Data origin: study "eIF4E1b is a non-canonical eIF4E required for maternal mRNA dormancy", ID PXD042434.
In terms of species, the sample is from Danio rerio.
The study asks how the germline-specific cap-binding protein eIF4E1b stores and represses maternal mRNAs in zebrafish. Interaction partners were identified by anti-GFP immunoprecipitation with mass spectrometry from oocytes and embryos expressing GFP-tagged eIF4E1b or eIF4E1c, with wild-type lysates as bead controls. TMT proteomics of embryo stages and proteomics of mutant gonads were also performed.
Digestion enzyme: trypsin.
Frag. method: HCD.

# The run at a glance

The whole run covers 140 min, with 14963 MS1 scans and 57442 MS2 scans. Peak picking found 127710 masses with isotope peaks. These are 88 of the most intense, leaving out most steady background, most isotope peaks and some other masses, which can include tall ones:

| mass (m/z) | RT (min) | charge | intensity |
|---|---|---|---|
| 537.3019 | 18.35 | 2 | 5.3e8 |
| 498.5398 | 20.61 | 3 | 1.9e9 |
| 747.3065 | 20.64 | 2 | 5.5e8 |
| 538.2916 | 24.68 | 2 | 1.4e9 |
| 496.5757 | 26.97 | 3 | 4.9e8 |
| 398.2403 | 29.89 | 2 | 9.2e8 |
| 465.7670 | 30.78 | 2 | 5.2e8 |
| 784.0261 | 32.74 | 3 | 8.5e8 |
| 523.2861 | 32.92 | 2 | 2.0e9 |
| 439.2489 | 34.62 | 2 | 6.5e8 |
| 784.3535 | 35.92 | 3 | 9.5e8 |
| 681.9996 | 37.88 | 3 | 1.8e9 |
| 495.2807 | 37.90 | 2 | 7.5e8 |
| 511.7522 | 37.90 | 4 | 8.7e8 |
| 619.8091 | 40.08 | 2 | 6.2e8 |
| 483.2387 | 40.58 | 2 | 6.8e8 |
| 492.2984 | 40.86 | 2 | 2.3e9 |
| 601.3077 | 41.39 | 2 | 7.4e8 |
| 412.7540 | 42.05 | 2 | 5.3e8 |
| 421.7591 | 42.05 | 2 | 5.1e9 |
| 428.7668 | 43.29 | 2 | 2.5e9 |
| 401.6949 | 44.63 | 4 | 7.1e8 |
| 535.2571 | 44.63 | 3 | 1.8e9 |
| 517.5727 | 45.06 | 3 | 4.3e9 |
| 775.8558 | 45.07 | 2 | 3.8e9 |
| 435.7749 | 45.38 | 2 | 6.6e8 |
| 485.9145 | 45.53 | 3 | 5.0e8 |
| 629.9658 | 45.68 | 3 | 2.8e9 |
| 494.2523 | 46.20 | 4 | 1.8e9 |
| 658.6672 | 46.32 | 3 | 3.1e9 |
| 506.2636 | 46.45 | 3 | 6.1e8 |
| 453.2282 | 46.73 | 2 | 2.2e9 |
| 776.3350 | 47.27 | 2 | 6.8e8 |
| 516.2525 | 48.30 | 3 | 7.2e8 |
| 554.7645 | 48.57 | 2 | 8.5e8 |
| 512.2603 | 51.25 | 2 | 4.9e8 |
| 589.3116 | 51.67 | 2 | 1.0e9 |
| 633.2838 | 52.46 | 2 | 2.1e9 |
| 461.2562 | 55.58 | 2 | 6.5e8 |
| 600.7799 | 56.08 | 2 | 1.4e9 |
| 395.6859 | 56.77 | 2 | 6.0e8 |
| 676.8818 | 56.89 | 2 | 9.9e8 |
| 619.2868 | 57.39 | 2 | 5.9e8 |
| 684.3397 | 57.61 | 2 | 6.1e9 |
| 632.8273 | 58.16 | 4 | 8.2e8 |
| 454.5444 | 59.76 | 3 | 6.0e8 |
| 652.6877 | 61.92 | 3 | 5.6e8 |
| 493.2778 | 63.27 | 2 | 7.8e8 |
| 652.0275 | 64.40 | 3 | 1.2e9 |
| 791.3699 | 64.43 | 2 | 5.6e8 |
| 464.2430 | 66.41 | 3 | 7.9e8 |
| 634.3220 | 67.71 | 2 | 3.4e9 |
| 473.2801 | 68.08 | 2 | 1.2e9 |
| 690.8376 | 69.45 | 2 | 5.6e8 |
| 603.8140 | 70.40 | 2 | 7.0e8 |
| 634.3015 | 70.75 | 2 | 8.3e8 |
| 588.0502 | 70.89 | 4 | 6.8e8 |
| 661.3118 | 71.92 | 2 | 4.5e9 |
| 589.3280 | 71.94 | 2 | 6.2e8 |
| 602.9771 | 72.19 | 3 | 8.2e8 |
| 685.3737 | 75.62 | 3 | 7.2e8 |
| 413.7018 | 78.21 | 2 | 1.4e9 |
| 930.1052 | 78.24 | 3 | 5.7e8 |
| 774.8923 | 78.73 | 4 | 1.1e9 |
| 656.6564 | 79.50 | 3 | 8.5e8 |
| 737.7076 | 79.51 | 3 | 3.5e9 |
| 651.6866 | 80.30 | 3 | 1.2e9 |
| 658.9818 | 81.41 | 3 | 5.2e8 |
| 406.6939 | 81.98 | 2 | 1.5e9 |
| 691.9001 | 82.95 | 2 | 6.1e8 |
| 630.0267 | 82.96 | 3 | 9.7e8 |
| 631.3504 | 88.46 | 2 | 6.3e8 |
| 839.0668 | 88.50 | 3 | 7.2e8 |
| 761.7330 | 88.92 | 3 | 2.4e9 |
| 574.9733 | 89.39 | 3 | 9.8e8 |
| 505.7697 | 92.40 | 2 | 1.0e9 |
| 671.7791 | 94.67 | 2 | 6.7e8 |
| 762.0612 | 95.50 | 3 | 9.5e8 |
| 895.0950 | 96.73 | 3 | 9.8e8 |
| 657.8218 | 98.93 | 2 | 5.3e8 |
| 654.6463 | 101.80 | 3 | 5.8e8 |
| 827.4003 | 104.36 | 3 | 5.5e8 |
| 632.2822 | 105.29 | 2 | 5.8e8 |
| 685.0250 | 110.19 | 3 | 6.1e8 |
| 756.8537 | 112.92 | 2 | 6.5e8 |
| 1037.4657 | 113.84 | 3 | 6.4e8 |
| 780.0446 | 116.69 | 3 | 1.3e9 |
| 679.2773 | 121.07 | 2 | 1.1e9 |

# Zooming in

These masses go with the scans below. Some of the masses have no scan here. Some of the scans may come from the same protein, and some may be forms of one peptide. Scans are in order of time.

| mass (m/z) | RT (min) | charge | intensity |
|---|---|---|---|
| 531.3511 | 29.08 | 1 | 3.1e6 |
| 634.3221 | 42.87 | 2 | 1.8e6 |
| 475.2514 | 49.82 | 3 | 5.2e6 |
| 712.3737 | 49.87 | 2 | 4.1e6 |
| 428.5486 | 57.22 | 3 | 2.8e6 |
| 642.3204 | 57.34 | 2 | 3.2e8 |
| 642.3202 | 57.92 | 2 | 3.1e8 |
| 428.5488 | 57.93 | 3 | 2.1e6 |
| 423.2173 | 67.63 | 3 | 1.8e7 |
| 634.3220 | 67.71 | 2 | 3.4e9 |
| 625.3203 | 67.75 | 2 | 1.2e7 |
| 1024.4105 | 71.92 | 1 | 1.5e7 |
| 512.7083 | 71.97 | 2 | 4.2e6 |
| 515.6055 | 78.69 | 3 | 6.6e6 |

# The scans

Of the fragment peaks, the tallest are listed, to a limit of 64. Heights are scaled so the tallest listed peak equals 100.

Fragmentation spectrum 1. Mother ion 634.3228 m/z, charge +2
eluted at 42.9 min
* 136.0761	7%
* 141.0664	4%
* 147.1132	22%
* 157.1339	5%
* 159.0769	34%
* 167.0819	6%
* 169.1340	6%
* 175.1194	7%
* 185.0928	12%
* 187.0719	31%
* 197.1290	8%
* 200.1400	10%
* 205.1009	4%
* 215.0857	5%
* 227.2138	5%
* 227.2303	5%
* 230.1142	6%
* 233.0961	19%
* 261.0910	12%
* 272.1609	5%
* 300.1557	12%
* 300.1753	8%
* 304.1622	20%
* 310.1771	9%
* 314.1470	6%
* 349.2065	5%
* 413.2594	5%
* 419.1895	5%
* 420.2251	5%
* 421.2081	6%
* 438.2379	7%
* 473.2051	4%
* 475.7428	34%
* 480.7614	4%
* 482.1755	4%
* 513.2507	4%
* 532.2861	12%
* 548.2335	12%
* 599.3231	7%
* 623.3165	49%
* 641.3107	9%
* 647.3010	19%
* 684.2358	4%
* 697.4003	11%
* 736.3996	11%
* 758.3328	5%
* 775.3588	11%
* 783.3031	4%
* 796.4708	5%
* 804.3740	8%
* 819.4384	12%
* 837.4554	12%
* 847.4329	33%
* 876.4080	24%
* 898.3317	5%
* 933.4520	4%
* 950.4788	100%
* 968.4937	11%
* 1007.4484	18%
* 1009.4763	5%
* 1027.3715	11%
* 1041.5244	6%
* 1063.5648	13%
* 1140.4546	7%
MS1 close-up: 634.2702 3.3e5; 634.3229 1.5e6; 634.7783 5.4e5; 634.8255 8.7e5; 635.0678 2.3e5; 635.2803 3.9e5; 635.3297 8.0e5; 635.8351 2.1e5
Fragment matches:
147.1132  y(1) +K
310.1771  y(2) +Y
438.2379  y(3) +Q
623.3165  y(5) +GQ
736.3996  y(6) +I
837.4554  y(7) +T
968.4937  y(8) +M
187.0719  b(2) +DA
300.1557  b(3) +I
420.2251  y(3)-H2O
421.2081  y(3)-NH3
819.4384  y(7)-H2O
950.4788  y(8)-H2O
475.7428  y(8)-H2O 2+
1063.5648  y(9)-H2O
532.2861  y(9)-H2O 2+
159.0769  a(2)
272.1609  a(3)
205.1009  internal MT-CO
215.0857  internal MT-H2O
233.0961  internal MT
314.1470  internal GQQ
136.0761  Imm-Y
Candidate: DAIMTIGQQYK (99%)
From: Eukaryotic translation initiation factor 4E family member 1c isoform X1 (eif4e1c, A0AC58H109)
Probable second peptide in the scan: EMMTQVEDER (2+, m/z 634.27): y(1) 175.1194, b(2) 261.0910, y(2) 304.1622, y(3) 419.1895, y(4) 548.2335, y(5) 647.3010, y(6) 775.3588, y(7) 876.4080, y(8) 1007.4484

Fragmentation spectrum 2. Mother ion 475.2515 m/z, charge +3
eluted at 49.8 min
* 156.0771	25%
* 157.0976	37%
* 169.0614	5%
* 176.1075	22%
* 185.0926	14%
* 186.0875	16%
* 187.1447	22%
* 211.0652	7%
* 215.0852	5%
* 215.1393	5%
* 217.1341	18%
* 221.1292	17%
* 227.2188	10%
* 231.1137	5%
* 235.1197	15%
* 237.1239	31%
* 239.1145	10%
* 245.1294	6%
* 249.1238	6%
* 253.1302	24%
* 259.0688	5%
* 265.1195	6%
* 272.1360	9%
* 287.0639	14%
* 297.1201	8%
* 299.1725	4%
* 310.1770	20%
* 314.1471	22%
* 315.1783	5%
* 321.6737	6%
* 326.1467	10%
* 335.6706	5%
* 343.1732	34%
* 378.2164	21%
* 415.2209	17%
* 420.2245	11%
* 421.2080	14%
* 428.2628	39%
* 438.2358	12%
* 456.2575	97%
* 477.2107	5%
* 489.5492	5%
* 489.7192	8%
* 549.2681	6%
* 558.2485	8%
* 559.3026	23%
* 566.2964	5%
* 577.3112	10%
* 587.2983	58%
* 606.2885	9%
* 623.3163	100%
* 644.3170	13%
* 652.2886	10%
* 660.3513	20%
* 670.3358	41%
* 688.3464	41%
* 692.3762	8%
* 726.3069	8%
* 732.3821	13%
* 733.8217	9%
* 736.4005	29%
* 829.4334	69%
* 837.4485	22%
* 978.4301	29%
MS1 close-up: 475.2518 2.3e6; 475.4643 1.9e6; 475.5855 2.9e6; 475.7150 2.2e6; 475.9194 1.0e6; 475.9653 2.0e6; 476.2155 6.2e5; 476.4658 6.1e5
Compared with scan 1, this peptide measures about 156.10 Da heavier. Recurring here: scan 1's y(2), y(3), y(5), y(6) and y(7). Moved by the same mass: that scan's b(2) to 343.1732 (b(3) here), b(3) to 456.2575 (b(4) here).
Fragment matches:
310.1770  y(2) +YK
438.2358  y(3) +Q
566.2964  y(4) +Q
623.3163  y(5) +G
736.4005  y(6) +I
837.4485  y(7) +T
272.1360  b(2) +RD
343.1732  b(3) +A
456.2575  b(4) +I
587.2983  b(5) +M
688.3464  b(6) +T
420.2245  y(3)-H2O
421.2080  y(3)-NH3
549.2681  y(4)-NH3
606.2885  y(5)-NH3
326.1467  b(3)-NH3
670.3358  b(6)-H2O
335.6706  b(6)-H2O 2+
315.1783  a(3)
428.2628  a(4)
559.3026  a(5)
660.3513  a(6)
186.0875  internal GQ
187.1447  internal TI-CO
215.1393  internal TI
299.1725  internal IGQ
314.1471  internal GQQ
477.2107  internal GQQY
Candidate: RDAIMTIGQQYK (99%)
From: Eukaryotic translation initiation factor 4E family member 1c isoform X1 (eif4e1c, A0AC58H109)

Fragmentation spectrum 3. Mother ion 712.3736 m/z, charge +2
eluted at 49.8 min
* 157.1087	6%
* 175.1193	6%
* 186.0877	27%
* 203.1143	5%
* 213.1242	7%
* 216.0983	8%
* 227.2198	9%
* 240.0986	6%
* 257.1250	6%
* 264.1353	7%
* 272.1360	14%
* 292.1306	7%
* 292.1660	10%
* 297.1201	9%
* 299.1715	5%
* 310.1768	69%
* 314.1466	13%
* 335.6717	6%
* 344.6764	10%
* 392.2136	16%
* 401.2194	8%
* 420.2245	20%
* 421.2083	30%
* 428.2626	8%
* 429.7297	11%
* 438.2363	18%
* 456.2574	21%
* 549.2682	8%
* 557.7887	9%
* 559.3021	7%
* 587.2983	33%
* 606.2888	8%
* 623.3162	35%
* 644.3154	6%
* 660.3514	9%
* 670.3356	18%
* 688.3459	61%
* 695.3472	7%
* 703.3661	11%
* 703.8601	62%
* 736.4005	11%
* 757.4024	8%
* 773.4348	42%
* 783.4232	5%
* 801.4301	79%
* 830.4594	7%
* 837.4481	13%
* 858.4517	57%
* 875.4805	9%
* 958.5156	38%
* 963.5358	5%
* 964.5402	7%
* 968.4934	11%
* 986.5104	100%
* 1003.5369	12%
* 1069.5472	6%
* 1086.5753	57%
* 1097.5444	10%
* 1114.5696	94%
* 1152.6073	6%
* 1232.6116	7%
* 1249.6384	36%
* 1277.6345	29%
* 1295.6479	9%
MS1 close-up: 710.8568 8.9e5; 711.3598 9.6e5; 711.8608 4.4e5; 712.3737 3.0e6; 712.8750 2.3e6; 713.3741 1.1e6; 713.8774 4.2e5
Same neutral mass as scan 2, in a different charge state and at about the same time. Recurring here: that scan's b(4), b(5), b(6), y(2), y(3), y(5), y(6) and y(7).
Fragment matches:
310.1768  y(2) +YK
438.2363  y(3) +Q
623.3162  y(5) +GQ
736.4005  y(6) +I
837.4481  y(7) +T
968.4934  y(8) +M
1152.6073  y(10) +AI
272.1360  b(2) +RD
456.2574  b(4) +AI
587.2983  b(5) +M
688.3459  b(6) +T
344.6764  b(6) 2+
801.4301  b(7) +I
401.2194  b(7) 2+
858.4517  b(8) +G
429.7297  b(8) 2+
986.5104  b(9) +Q
1114.5696  b(10) +Q
557.7887  b(10) 2+
1277.6345  b(11) +Y
292.1660  y(2)-H2O
420.2245  y(3)-H2O
421.2083  y(3)-NH3
549.2682  y(4)-NH3
606.2888  y(5)-NH3
1249.6384  y(11)-H2O
670.3356  b(6)-H2O
335.6717  b(6)-H2O 2+
783.4232  b(7)-H2O
392.2136  b(7)-H2O 2+
1097.5444  b(10)-NH3
428.2626  a(4)
559.3021  a(5)
660.3514  a(6)
773.4348  a(7)
830.4594  a(8)
958.5156  a(9)
1086.5753  a(10)
703.3661  precursor-H2O 2+
703.8601  precursor-NH3 2+
186.0877  internal GQ
257.1250  internal QQ
264.1353  internal QY-CO
292.1306  internal QY
299.1715  internal IGQ
314.1466  internal GQQ
Candidate: RDAIMTIGQQYK (99%)
From: Eukaryotic translation initiation factor 4E family member 1c isoform X1 (eif4e1c, A0AC58H109)

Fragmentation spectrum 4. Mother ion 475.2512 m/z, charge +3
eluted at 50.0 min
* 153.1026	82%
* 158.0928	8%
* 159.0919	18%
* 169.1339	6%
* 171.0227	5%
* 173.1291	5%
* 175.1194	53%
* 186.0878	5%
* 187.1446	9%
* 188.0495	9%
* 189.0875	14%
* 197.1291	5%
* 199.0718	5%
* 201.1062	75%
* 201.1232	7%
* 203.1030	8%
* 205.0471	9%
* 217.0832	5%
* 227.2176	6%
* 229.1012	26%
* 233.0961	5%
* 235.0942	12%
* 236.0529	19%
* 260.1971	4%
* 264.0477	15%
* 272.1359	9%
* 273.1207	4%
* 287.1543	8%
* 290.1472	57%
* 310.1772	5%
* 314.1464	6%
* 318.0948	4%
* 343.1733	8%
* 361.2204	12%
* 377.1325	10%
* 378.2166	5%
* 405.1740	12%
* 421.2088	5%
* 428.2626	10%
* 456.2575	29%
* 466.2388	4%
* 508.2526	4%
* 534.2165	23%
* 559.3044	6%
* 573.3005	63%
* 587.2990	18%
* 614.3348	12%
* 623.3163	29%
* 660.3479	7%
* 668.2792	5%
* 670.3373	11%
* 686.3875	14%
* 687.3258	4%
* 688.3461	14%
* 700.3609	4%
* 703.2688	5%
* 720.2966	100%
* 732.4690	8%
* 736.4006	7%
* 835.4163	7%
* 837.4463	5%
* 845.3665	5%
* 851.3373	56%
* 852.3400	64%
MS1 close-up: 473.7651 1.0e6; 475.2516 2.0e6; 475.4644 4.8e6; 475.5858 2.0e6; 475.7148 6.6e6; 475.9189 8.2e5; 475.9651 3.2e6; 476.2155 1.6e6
Same neutral mass as scan 3, at another charge and at about the same time. The peaks in common include scan 3's b(2), b(4), b(5), b(6), y(2), y(5), y(6) and y(7).
Fragment matches:
310.1772  y(2) +YK
623.3163  y(5) +GQQ
736.4006  y(6) +I
837.4463  y(7) +T
272.1359  b(2) +RD
343.1733  b(3) +A
456.2575  b(4) +I
587.2990  b(5) +M
688.3461  b(6) +T
421.2088  y(3)-NH3
670.3373  b(6)-H2O
428.2626  a(4)
559.3044  a(5)
660.3479  a(6)
Candidate: RDAIMTIGQQYK (90%)
From: Eukaryotic translation initiation factor 4E family member 1c isoform X1 (eif4e1c, A0AC58H109)

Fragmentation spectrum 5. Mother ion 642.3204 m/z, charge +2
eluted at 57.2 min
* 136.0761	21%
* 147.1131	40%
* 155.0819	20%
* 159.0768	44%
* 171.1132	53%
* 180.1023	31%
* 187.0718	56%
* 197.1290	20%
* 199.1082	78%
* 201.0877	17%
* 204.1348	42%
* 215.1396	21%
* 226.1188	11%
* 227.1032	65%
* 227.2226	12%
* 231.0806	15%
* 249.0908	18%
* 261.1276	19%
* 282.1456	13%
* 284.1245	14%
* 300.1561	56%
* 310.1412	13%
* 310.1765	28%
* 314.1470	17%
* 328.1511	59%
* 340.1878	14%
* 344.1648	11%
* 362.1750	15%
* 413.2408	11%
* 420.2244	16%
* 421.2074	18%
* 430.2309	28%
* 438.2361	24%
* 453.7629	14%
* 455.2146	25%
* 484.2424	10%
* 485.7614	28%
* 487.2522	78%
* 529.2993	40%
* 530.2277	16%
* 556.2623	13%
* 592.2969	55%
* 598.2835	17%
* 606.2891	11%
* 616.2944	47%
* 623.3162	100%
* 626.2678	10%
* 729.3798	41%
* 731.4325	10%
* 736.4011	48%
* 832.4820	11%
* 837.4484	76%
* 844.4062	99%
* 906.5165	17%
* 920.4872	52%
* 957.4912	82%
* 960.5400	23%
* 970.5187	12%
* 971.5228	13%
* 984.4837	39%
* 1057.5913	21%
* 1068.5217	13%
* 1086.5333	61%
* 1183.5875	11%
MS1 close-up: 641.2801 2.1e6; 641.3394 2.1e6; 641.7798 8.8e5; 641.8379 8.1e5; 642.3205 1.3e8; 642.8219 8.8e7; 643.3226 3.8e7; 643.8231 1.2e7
Relative to scan 1, this peptide measures about 16.00 Da heavier. Shared peaks include that scan's b(2), b(3), y(1), y(2), y(3), y(5), y(6) and y(7). Shifted by that mass: scan 1's y(8) to 984.4837.
Fragment matches:
147.1131  y(1) +K
310.1765  y(2) +Y
438.2361  y(3) +Q
623.3162  y(5) +GQ
736.4011  y(6) +I
837.4484  y(7) +T
984.4837  y(8) +M[Oxidation]
187.0718  b(2) +DA
300.1561  b(3) +I
420.2244  y(3)-H2O
421.2074  y(3)-NH3
606.2891  y(5)-NH3
920.4872  y(8)-CH4SO
282.1456  b(3)-H2O
484.2424  b(5)-CH4SO
530.2277  b(5)-H2O
159.0768  a(2)
314.1470  internal GQQ
344.1648  internal IM[Oxidation]T-H2O
362.1750  internal IM[Oxidation]T
136.0761  Imm-Y
Candidate: DAIM[Oxidation]TIGQQYK (99%)
From: Eukaryotic translation initiation factor 4E family member 1c isoform X1 (eif4e1c, A0AC58H109)

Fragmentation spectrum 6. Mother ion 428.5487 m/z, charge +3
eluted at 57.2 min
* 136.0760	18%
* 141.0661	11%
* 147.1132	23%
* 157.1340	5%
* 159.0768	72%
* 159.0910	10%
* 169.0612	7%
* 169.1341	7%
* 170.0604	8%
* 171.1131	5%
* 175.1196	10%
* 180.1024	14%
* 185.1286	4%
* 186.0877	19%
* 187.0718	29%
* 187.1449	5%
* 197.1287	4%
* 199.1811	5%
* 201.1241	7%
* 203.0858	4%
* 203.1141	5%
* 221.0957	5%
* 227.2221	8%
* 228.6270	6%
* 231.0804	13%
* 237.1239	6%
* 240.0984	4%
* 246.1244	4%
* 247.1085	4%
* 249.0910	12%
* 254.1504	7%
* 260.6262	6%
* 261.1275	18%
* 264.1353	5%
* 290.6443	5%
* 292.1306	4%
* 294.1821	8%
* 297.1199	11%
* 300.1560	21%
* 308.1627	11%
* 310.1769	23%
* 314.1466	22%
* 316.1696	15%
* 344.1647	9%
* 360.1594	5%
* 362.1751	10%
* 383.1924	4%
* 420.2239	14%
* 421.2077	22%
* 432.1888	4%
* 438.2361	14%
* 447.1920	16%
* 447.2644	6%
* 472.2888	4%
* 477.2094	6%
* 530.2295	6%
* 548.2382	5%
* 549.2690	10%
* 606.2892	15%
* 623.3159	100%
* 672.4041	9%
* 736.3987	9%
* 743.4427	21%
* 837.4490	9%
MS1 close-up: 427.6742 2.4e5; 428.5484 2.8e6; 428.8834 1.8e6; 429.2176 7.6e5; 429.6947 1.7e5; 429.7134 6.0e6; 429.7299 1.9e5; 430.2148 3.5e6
Same neutral mass as scan 5, at another charge and at about the same time. Shared peaks include scan 5's b(2), b(3), y(1), y(2), y(3), y(5), y(6) and y(7).
Fragment matches:
147.1132  y(1) +K
310.1769  y(2) +Y
438.2361  y(3) +Q
623.3159  y(5) +GQ
736.3987  y(6) +I
837.4490  y(7) +T
187.0718  b(2) +DA
300.1560  b(3) +I
447.1920  b(4) +M[Oxidation]
548.2382  b(5) +T
420.2239  y(3)-H2O
421.2077  y(3)-NH3
549.2690  y(4)-NH3
606.2892  y(5)-NH3
169.0612  b(2)-H2O
383.1924  b(4)-CH4SO
530.2295  b(5)-H2O
159.0768  a(2)
157.1340  internal AI-CO
171.1131  internal IG
185.1286  internal AI
186.0877  internal GQ
221.0957  internal M[Oxidation]T-CO
231.0804  internal M[Oxidation]T-H2O
249.0910  internal M[Oxidation]T
261.1275  internal IM[Oxidation]
264.1353  internal QY-CO
292.1306  internal QY
314.1466  internal GQQ
344.1647  internal IM[Oxidation]T-H2O
362.1751  internal IM[Oxidation]T
477.2094  internal GQQY
136.0760  Imm-Y
Candidate: DAIM[Oxidation]TIGQQYK (99%)
From: Eukaryotic translation initiation factor 4E family member 1c isoform X1 (eif4e1c, A0AC58H109)

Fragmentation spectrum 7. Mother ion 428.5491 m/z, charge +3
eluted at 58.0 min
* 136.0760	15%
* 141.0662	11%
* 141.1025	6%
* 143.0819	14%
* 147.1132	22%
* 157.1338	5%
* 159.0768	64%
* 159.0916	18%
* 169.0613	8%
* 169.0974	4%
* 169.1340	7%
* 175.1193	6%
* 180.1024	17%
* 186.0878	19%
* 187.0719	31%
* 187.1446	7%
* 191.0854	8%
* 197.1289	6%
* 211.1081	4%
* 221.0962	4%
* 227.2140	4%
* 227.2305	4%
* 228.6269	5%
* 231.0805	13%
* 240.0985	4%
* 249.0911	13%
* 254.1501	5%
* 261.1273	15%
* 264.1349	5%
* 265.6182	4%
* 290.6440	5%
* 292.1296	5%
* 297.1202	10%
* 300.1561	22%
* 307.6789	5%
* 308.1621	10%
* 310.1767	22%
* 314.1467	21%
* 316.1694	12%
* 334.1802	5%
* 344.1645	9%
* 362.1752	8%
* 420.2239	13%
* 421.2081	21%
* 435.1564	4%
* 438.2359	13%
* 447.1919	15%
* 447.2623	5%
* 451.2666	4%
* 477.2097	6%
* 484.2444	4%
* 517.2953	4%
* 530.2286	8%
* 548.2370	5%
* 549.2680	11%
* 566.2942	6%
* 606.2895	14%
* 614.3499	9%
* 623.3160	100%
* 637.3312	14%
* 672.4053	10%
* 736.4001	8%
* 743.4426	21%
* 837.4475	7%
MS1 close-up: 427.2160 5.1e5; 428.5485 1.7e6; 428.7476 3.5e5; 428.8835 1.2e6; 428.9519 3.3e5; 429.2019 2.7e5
Same neutral mass as scan 5, in a different charge state. Recurring here: scan 5's b(2), b(3), y(1), y(2), y(3), y(5), y(6) and y(7).
Fragment matches:
147.1132  y(1) +K
310.1767  y(2) +Y
438.2359  y(3) +Q
566.2942  y(4) +Q
623.3160  y(5) +G
736.4001  y(6) +I
837.4475  y(7) +T
187.0719  b(2) +DA
300.1561  b(3) +I
447.1919  b(4) +M[Oxidation]
548.2370  b(5) +T
420.2239  y(3)-H2O
421.2081  y(3)-NH3
211.1081  y(3)-NH3 2+
549.2680  y(4)-NH3
606.2895  y(5)-NH3
169.0613  b(2)-H2O
484.2444  b(5)-CH4SO
530.2286  b(5)-H2O
159.0768  a(2)
186.0878  internal GQ
221.0962  internal M[Oxidation]T-CO
231.0805  internal M[Oxidation]T-H2O
249.0911  internal M[Oxidation]T
261.1273  internal IM[Oxidation]
264.1349  internal QY-CO
292.1296  internal QY
314.1467  internal GQQ
344.1645  internal IM[Oxidation]T-H2O
362.1752  internal IM[Oxidation]T
477.2097  internal GQQY
136.0760  Imm-Y
Candidate: DAIM[Oxidation]TIGQQYK (99%)
From: Eukaryotic translation initiation factor 4E family member 1c isoform X1 (eif4e1c, A0AC58H109)

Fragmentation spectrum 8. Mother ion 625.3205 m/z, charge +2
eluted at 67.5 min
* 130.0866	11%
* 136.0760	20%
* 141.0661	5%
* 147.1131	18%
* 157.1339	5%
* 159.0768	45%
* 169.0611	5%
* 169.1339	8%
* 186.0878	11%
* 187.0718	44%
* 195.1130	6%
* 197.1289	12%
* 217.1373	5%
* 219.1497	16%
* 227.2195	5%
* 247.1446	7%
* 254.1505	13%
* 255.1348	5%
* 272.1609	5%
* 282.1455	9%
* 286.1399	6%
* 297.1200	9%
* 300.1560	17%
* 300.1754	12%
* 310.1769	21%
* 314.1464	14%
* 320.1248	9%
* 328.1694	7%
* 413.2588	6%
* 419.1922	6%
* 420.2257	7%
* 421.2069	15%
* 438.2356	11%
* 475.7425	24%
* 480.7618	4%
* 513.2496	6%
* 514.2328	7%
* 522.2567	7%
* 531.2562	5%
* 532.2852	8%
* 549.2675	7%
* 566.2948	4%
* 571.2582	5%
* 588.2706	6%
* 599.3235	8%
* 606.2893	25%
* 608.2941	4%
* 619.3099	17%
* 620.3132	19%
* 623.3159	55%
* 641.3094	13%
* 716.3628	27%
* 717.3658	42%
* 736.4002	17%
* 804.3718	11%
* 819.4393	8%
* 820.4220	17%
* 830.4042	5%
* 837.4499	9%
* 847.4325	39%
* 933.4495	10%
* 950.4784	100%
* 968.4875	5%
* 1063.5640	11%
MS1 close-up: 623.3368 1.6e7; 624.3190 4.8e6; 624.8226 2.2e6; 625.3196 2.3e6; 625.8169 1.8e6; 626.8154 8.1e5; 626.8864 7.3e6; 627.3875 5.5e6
Compared with scan 1, the neutral mass is about 18.00 Da lighter. Recurring here: scan 1's b(2), b(3), y(1), y(2), y(3), y(5) and y(6). Moved by the same mass: scan 1's y(7) to 819.4393, y(8) to 950.4784.
Fragment matches:
147.1131  y(1) +K
310.1769  y(2) +Y
438.2356  y(3) +Q
566.2948  y(4) +Q
623.3159  y(5) +G
736.4002  y(6) +I
819.4393  y(7) +T[Dehydrated]
950.4784  y(8) +M
475.7425  y(8) 2+
1063.5640  y(9) +I
532.2852  y(9) 2+
187.0718  b(2) +DA
300.1560  b(3) +I
514.2328  b(5) +MT[Dehydrated]
130.0866  y(1)-NH3
420.2257  y(3)-H2O
421.2069  y(3)-NH3
549.2675  y(4)-NH3
606.2893  y(5)-NH3
933.4495  y(8)-NH3
169.0611  b(2)-H2O
282.1455  b(3)-H2O
159.0768  a(2)
272.1609  a(3)
169.1339  internal T[Dehydrated]I-CO
186.0878  internal GQ
197.1289  internal T[Dehydrated]I
254.1505  internal T[Dehydrated]IG
314.1464  internal GQQ
328.1694  internal IMT[Dehydrated]
136.0760  Imm-Y
Candidate: DAIMT[Dehydrated]IGQQYK (70%)
From: Eukaryotic translation initiation factor 4E family member 1c isoform X1 (eif4e1c, A0AC58H109), if the peptide is right

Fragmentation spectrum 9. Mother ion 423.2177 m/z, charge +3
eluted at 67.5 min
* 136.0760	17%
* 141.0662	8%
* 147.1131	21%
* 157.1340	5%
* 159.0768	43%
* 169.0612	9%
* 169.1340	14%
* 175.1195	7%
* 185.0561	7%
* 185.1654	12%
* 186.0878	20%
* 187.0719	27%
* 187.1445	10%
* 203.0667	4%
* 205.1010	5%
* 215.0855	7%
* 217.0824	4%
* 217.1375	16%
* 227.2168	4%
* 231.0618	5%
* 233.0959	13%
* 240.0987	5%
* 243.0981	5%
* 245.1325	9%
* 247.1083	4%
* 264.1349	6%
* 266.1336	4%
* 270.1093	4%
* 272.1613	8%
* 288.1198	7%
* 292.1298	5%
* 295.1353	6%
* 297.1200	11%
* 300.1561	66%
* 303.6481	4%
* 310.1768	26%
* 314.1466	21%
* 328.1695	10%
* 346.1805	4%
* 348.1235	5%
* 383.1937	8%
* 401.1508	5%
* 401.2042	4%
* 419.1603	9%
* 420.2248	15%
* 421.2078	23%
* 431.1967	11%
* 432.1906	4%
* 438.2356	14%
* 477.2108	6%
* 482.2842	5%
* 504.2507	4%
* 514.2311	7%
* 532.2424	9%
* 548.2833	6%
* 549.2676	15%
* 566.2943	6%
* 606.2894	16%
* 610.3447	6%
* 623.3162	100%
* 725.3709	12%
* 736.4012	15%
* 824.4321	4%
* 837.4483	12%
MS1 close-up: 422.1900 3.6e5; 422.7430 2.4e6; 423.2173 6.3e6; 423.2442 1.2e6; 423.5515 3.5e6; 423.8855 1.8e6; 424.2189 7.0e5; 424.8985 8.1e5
The same neutral mass as scan 1, at another charge, but 25 min later. Recurring here: that scan's b(2), b(3), y(1), y(2), y(3), y(5), y(6) and y(7).
Fragment matches:
147.1131  y(1) +K
310.1768  y(2) +Y
438.2356  y(3) +Q
566.2943  y(4) +Q
623.3162  y(5) +G
736.4012  y(6) +I
837.4483  y(7) +T
187.0719  b(2) +DA
300.1561  b(3) +I
431.1967  b(4) +M
532.2424  b(5) +T
420.2248  y(3)-H2O
421.2078  y(3)-NH3
548.2833  y(4)-H2O
549.2676  y(4)-NH3
606.2894  y(5)-NH3
303.6481  y(5)-NH3 2+
169.0612  b(2)-H2O
514.2311  b(5)-H2O
159.0768  a(2)
272.1613  a(3)
504.2507  a(5)
186.0878  internal GQ
205.1010  internal MT-CO
215.0855  internal MT-H2O
217.1375  internal IM-CO
233.0959  internal MT
245.1325  internal IM
264.1349  internal QY-CO
292.1298  internal QY
314.1466  internal GQQ
328.1695  internal IMT-H2O
346.1805  internal IMT
477.2108  internal GQQY
136.0760  Imm-Y
Candidate: DAIMTIGQQYK (99%)
From: Eukaryotic translation initiation factor 4E family member 1c isoform X1 (eif4e1c, A0AC58H109)

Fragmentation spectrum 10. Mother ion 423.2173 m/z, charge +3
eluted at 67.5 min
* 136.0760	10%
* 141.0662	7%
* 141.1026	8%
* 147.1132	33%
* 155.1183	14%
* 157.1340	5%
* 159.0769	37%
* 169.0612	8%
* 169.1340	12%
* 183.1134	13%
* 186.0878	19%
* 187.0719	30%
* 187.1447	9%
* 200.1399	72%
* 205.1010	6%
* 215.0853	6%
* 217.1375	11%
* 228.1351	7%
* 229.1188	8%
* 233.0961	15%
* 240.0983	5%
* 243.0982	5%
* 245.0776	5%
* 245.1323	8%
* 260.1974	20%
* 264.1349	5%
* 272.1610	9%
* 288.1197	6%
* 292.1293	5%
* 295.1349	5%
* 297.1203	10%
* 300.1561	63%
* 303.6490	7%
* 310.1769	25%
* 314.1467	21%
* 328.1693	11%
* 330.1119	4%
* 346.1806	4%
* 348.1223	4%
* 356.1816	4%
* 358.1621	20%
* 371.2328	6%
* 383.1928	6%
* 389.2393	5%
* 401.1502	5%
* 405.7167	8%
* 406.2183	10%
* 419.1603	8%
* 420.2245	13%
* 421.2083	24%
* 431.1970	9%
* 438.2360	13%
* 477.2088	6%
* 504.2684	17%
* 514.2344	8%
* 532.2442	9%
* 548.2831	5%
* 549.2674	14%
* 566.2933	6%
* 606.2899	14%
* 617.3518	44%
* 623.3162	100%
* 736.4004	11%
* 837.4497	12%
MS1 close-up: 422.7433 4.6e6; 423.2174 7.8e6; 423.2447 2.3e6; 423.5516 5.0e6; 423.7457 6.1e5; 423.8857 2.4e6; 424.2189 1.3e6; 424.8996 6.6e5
The same neutral mass as scan 1, at another charge, but 25 min later. The peaks in common include scan 1's b(2), b(3), y(1), y(2), y(3), y(5), y(6) and y(7).
Fragment matches:
147.1132  y(1) +K
310.1769  y(2) +Y
438.2360  y(3) +Q
566.2933  y(4) +Q
623.3162  y(5) +G
736.4004  y(6) +I
837.4497  y(7) +T
187.0719  b(2) +DA
300.1561  b(3) +I
431.1970  b(4) +M
532.2442  b(5) +T
420.2245  y(3)-H2O
421.2083  y(3)-NH3
548.2831  y(4)-H2O
549.2674  y(4)-NH3
606.2899  y(5)-NH3
303.6490  y(5)-NH3 2+
169.0612  b(2)-H2O
514.2344  b(5)-H2O
159.0769  a(2)
272.1610  a(3)
186.0878  internal GQ
205.1010  internal MT-CO
215.0853  internal MT-H2O
217.1375  internal IM-CO
233.0961  internal MT
245.1323  internal IM
264.1349  internal QY-CO
292.1293  internal QY
314.1467  internal GQQ
328.1693  internal IMT-H2O
346.1806  internal IMT
477.2088  internal GQQY
136.0760  Imm-Y
Candidate: DAIMTIGQQYK (99%)
From: Eukaryotic translation initiation factor 4E family member 1c isoform X1 (eif4e1c, A0AC58H109)

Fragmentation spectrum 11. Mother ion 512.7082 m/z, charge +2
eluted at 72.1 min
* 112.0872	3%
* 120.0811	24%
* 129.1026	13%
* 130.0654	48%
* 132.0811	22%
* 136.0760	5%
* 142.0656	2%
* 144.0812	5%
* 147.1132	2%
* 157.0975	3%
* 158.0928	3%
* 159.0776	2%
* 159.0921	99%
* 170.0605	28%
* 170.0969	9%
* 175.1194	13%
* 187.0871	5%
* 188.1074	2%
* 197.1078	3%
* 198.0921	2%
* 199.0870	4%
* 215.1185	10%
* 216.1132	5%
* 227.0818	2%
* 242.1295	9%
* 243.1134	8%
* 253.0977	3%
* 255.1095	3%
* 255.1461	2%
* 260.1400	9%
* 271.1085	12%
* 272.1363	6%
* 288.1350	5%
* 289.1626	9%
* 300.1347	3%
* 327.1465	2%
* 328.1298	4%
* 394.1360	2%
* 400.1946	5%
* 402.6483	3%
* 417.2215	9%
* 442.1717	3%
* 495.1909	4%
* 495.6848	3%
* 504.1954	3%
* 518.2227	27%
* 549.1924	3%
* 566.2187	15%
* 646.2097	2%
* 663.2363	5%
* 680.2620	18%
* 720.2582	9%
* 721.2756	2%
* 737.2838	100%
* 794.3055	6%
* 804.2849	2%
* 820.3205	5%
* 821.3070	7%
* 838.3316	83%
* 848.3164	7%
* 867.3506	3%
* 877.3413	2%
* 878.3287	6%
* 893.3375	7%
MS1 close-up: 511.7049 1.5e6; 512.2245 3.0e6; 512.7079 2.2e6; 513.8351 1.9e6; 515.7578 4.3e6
Fragment matches:
175.1194  y(1) +R
289.1626  y(2) +N
417.2215  y(3) +Q
566.2187  y(4) +C[+45.9877]
680.2620  y(5) +N
737.2838  y(6) +G
838.3316  y(7) +T
288.1350  b(2) +WT
158.0928  y(1)-NH3
272.1363  y(2)-NH3
400.1946  y(3)-NH3
549.1924  y(4)-NH3
663.2363  y(5)-NH3
720.2582  y(6)-NH3
820.3205  y(7)-H2O
821.3070  y(7)-NH3
327.1465  b(3)-H2O
442.1717  b(4)-NH3
260.1400  a(2)
504.1954  precursor-NH3 2+
159.0776  internal TG
112.0872  Imm-R-NH3
159.0921  Imm-W
Candidate: WTGNC[+45.9877]QNR (90%)
From: Eukaryotic translation initiation factor 4E family member 1c isoform X1 (eif4e1c, A0AC58H109)

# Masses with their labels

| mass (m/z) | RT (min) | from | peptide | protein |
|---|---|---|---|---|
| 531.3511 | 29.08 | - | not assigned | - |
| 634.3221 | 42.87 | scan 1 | DAIMTIGQQYK | eif4e1c |
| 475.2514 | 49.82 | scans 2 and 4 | RDAIMTIGQQYK | eif4e1c |
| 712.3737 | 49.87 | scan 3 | RDAIMTIGQQYK | eif4e1c |
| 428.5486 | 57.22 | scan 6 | DAIM[Oxidation]TIGQQYK | eif4e1c |
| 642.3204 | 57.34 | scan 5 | DAIM[Oxidation]TIGQQYK | eif4e1c |
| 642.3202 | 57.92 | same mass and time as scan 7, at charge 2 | DAIM[Oxidation]TIGQQYK | eif4e1c |
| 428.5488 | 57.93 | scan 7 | DAIM[Oxidation]TIGQQYK | eif4e1c |
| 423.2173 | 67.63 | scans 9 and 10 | DAIMTIGQQYK | eif4e1c |
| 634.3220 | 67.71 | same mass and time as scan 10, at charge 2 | DAIMTIGQQYK | eif4e1c |
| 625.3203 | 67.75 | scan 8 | DAIMT[Dehydrated]IGQQYK (uncertain) | eif4e1c, if the peptide is right |
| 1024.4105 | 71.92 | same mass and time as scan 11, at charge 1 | WTGNC[+45.9877]QNR | eif4e1c |
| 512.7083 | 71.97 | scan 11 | WTGNC[+45.9877]QNR | eif4e1c |
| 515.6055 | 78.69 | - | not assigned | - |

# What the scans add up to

- Scans 1, 2, 3, 4, 5, 6, 7, 9, 10 and 11: 3 peptides of Eukaryotic translation initiation factor 4E family member 1c isoform X1 (eif4e1c, A0AC58H109). These scans cover residues 213-231 of its 264 residues. Scan 8 may belong here too.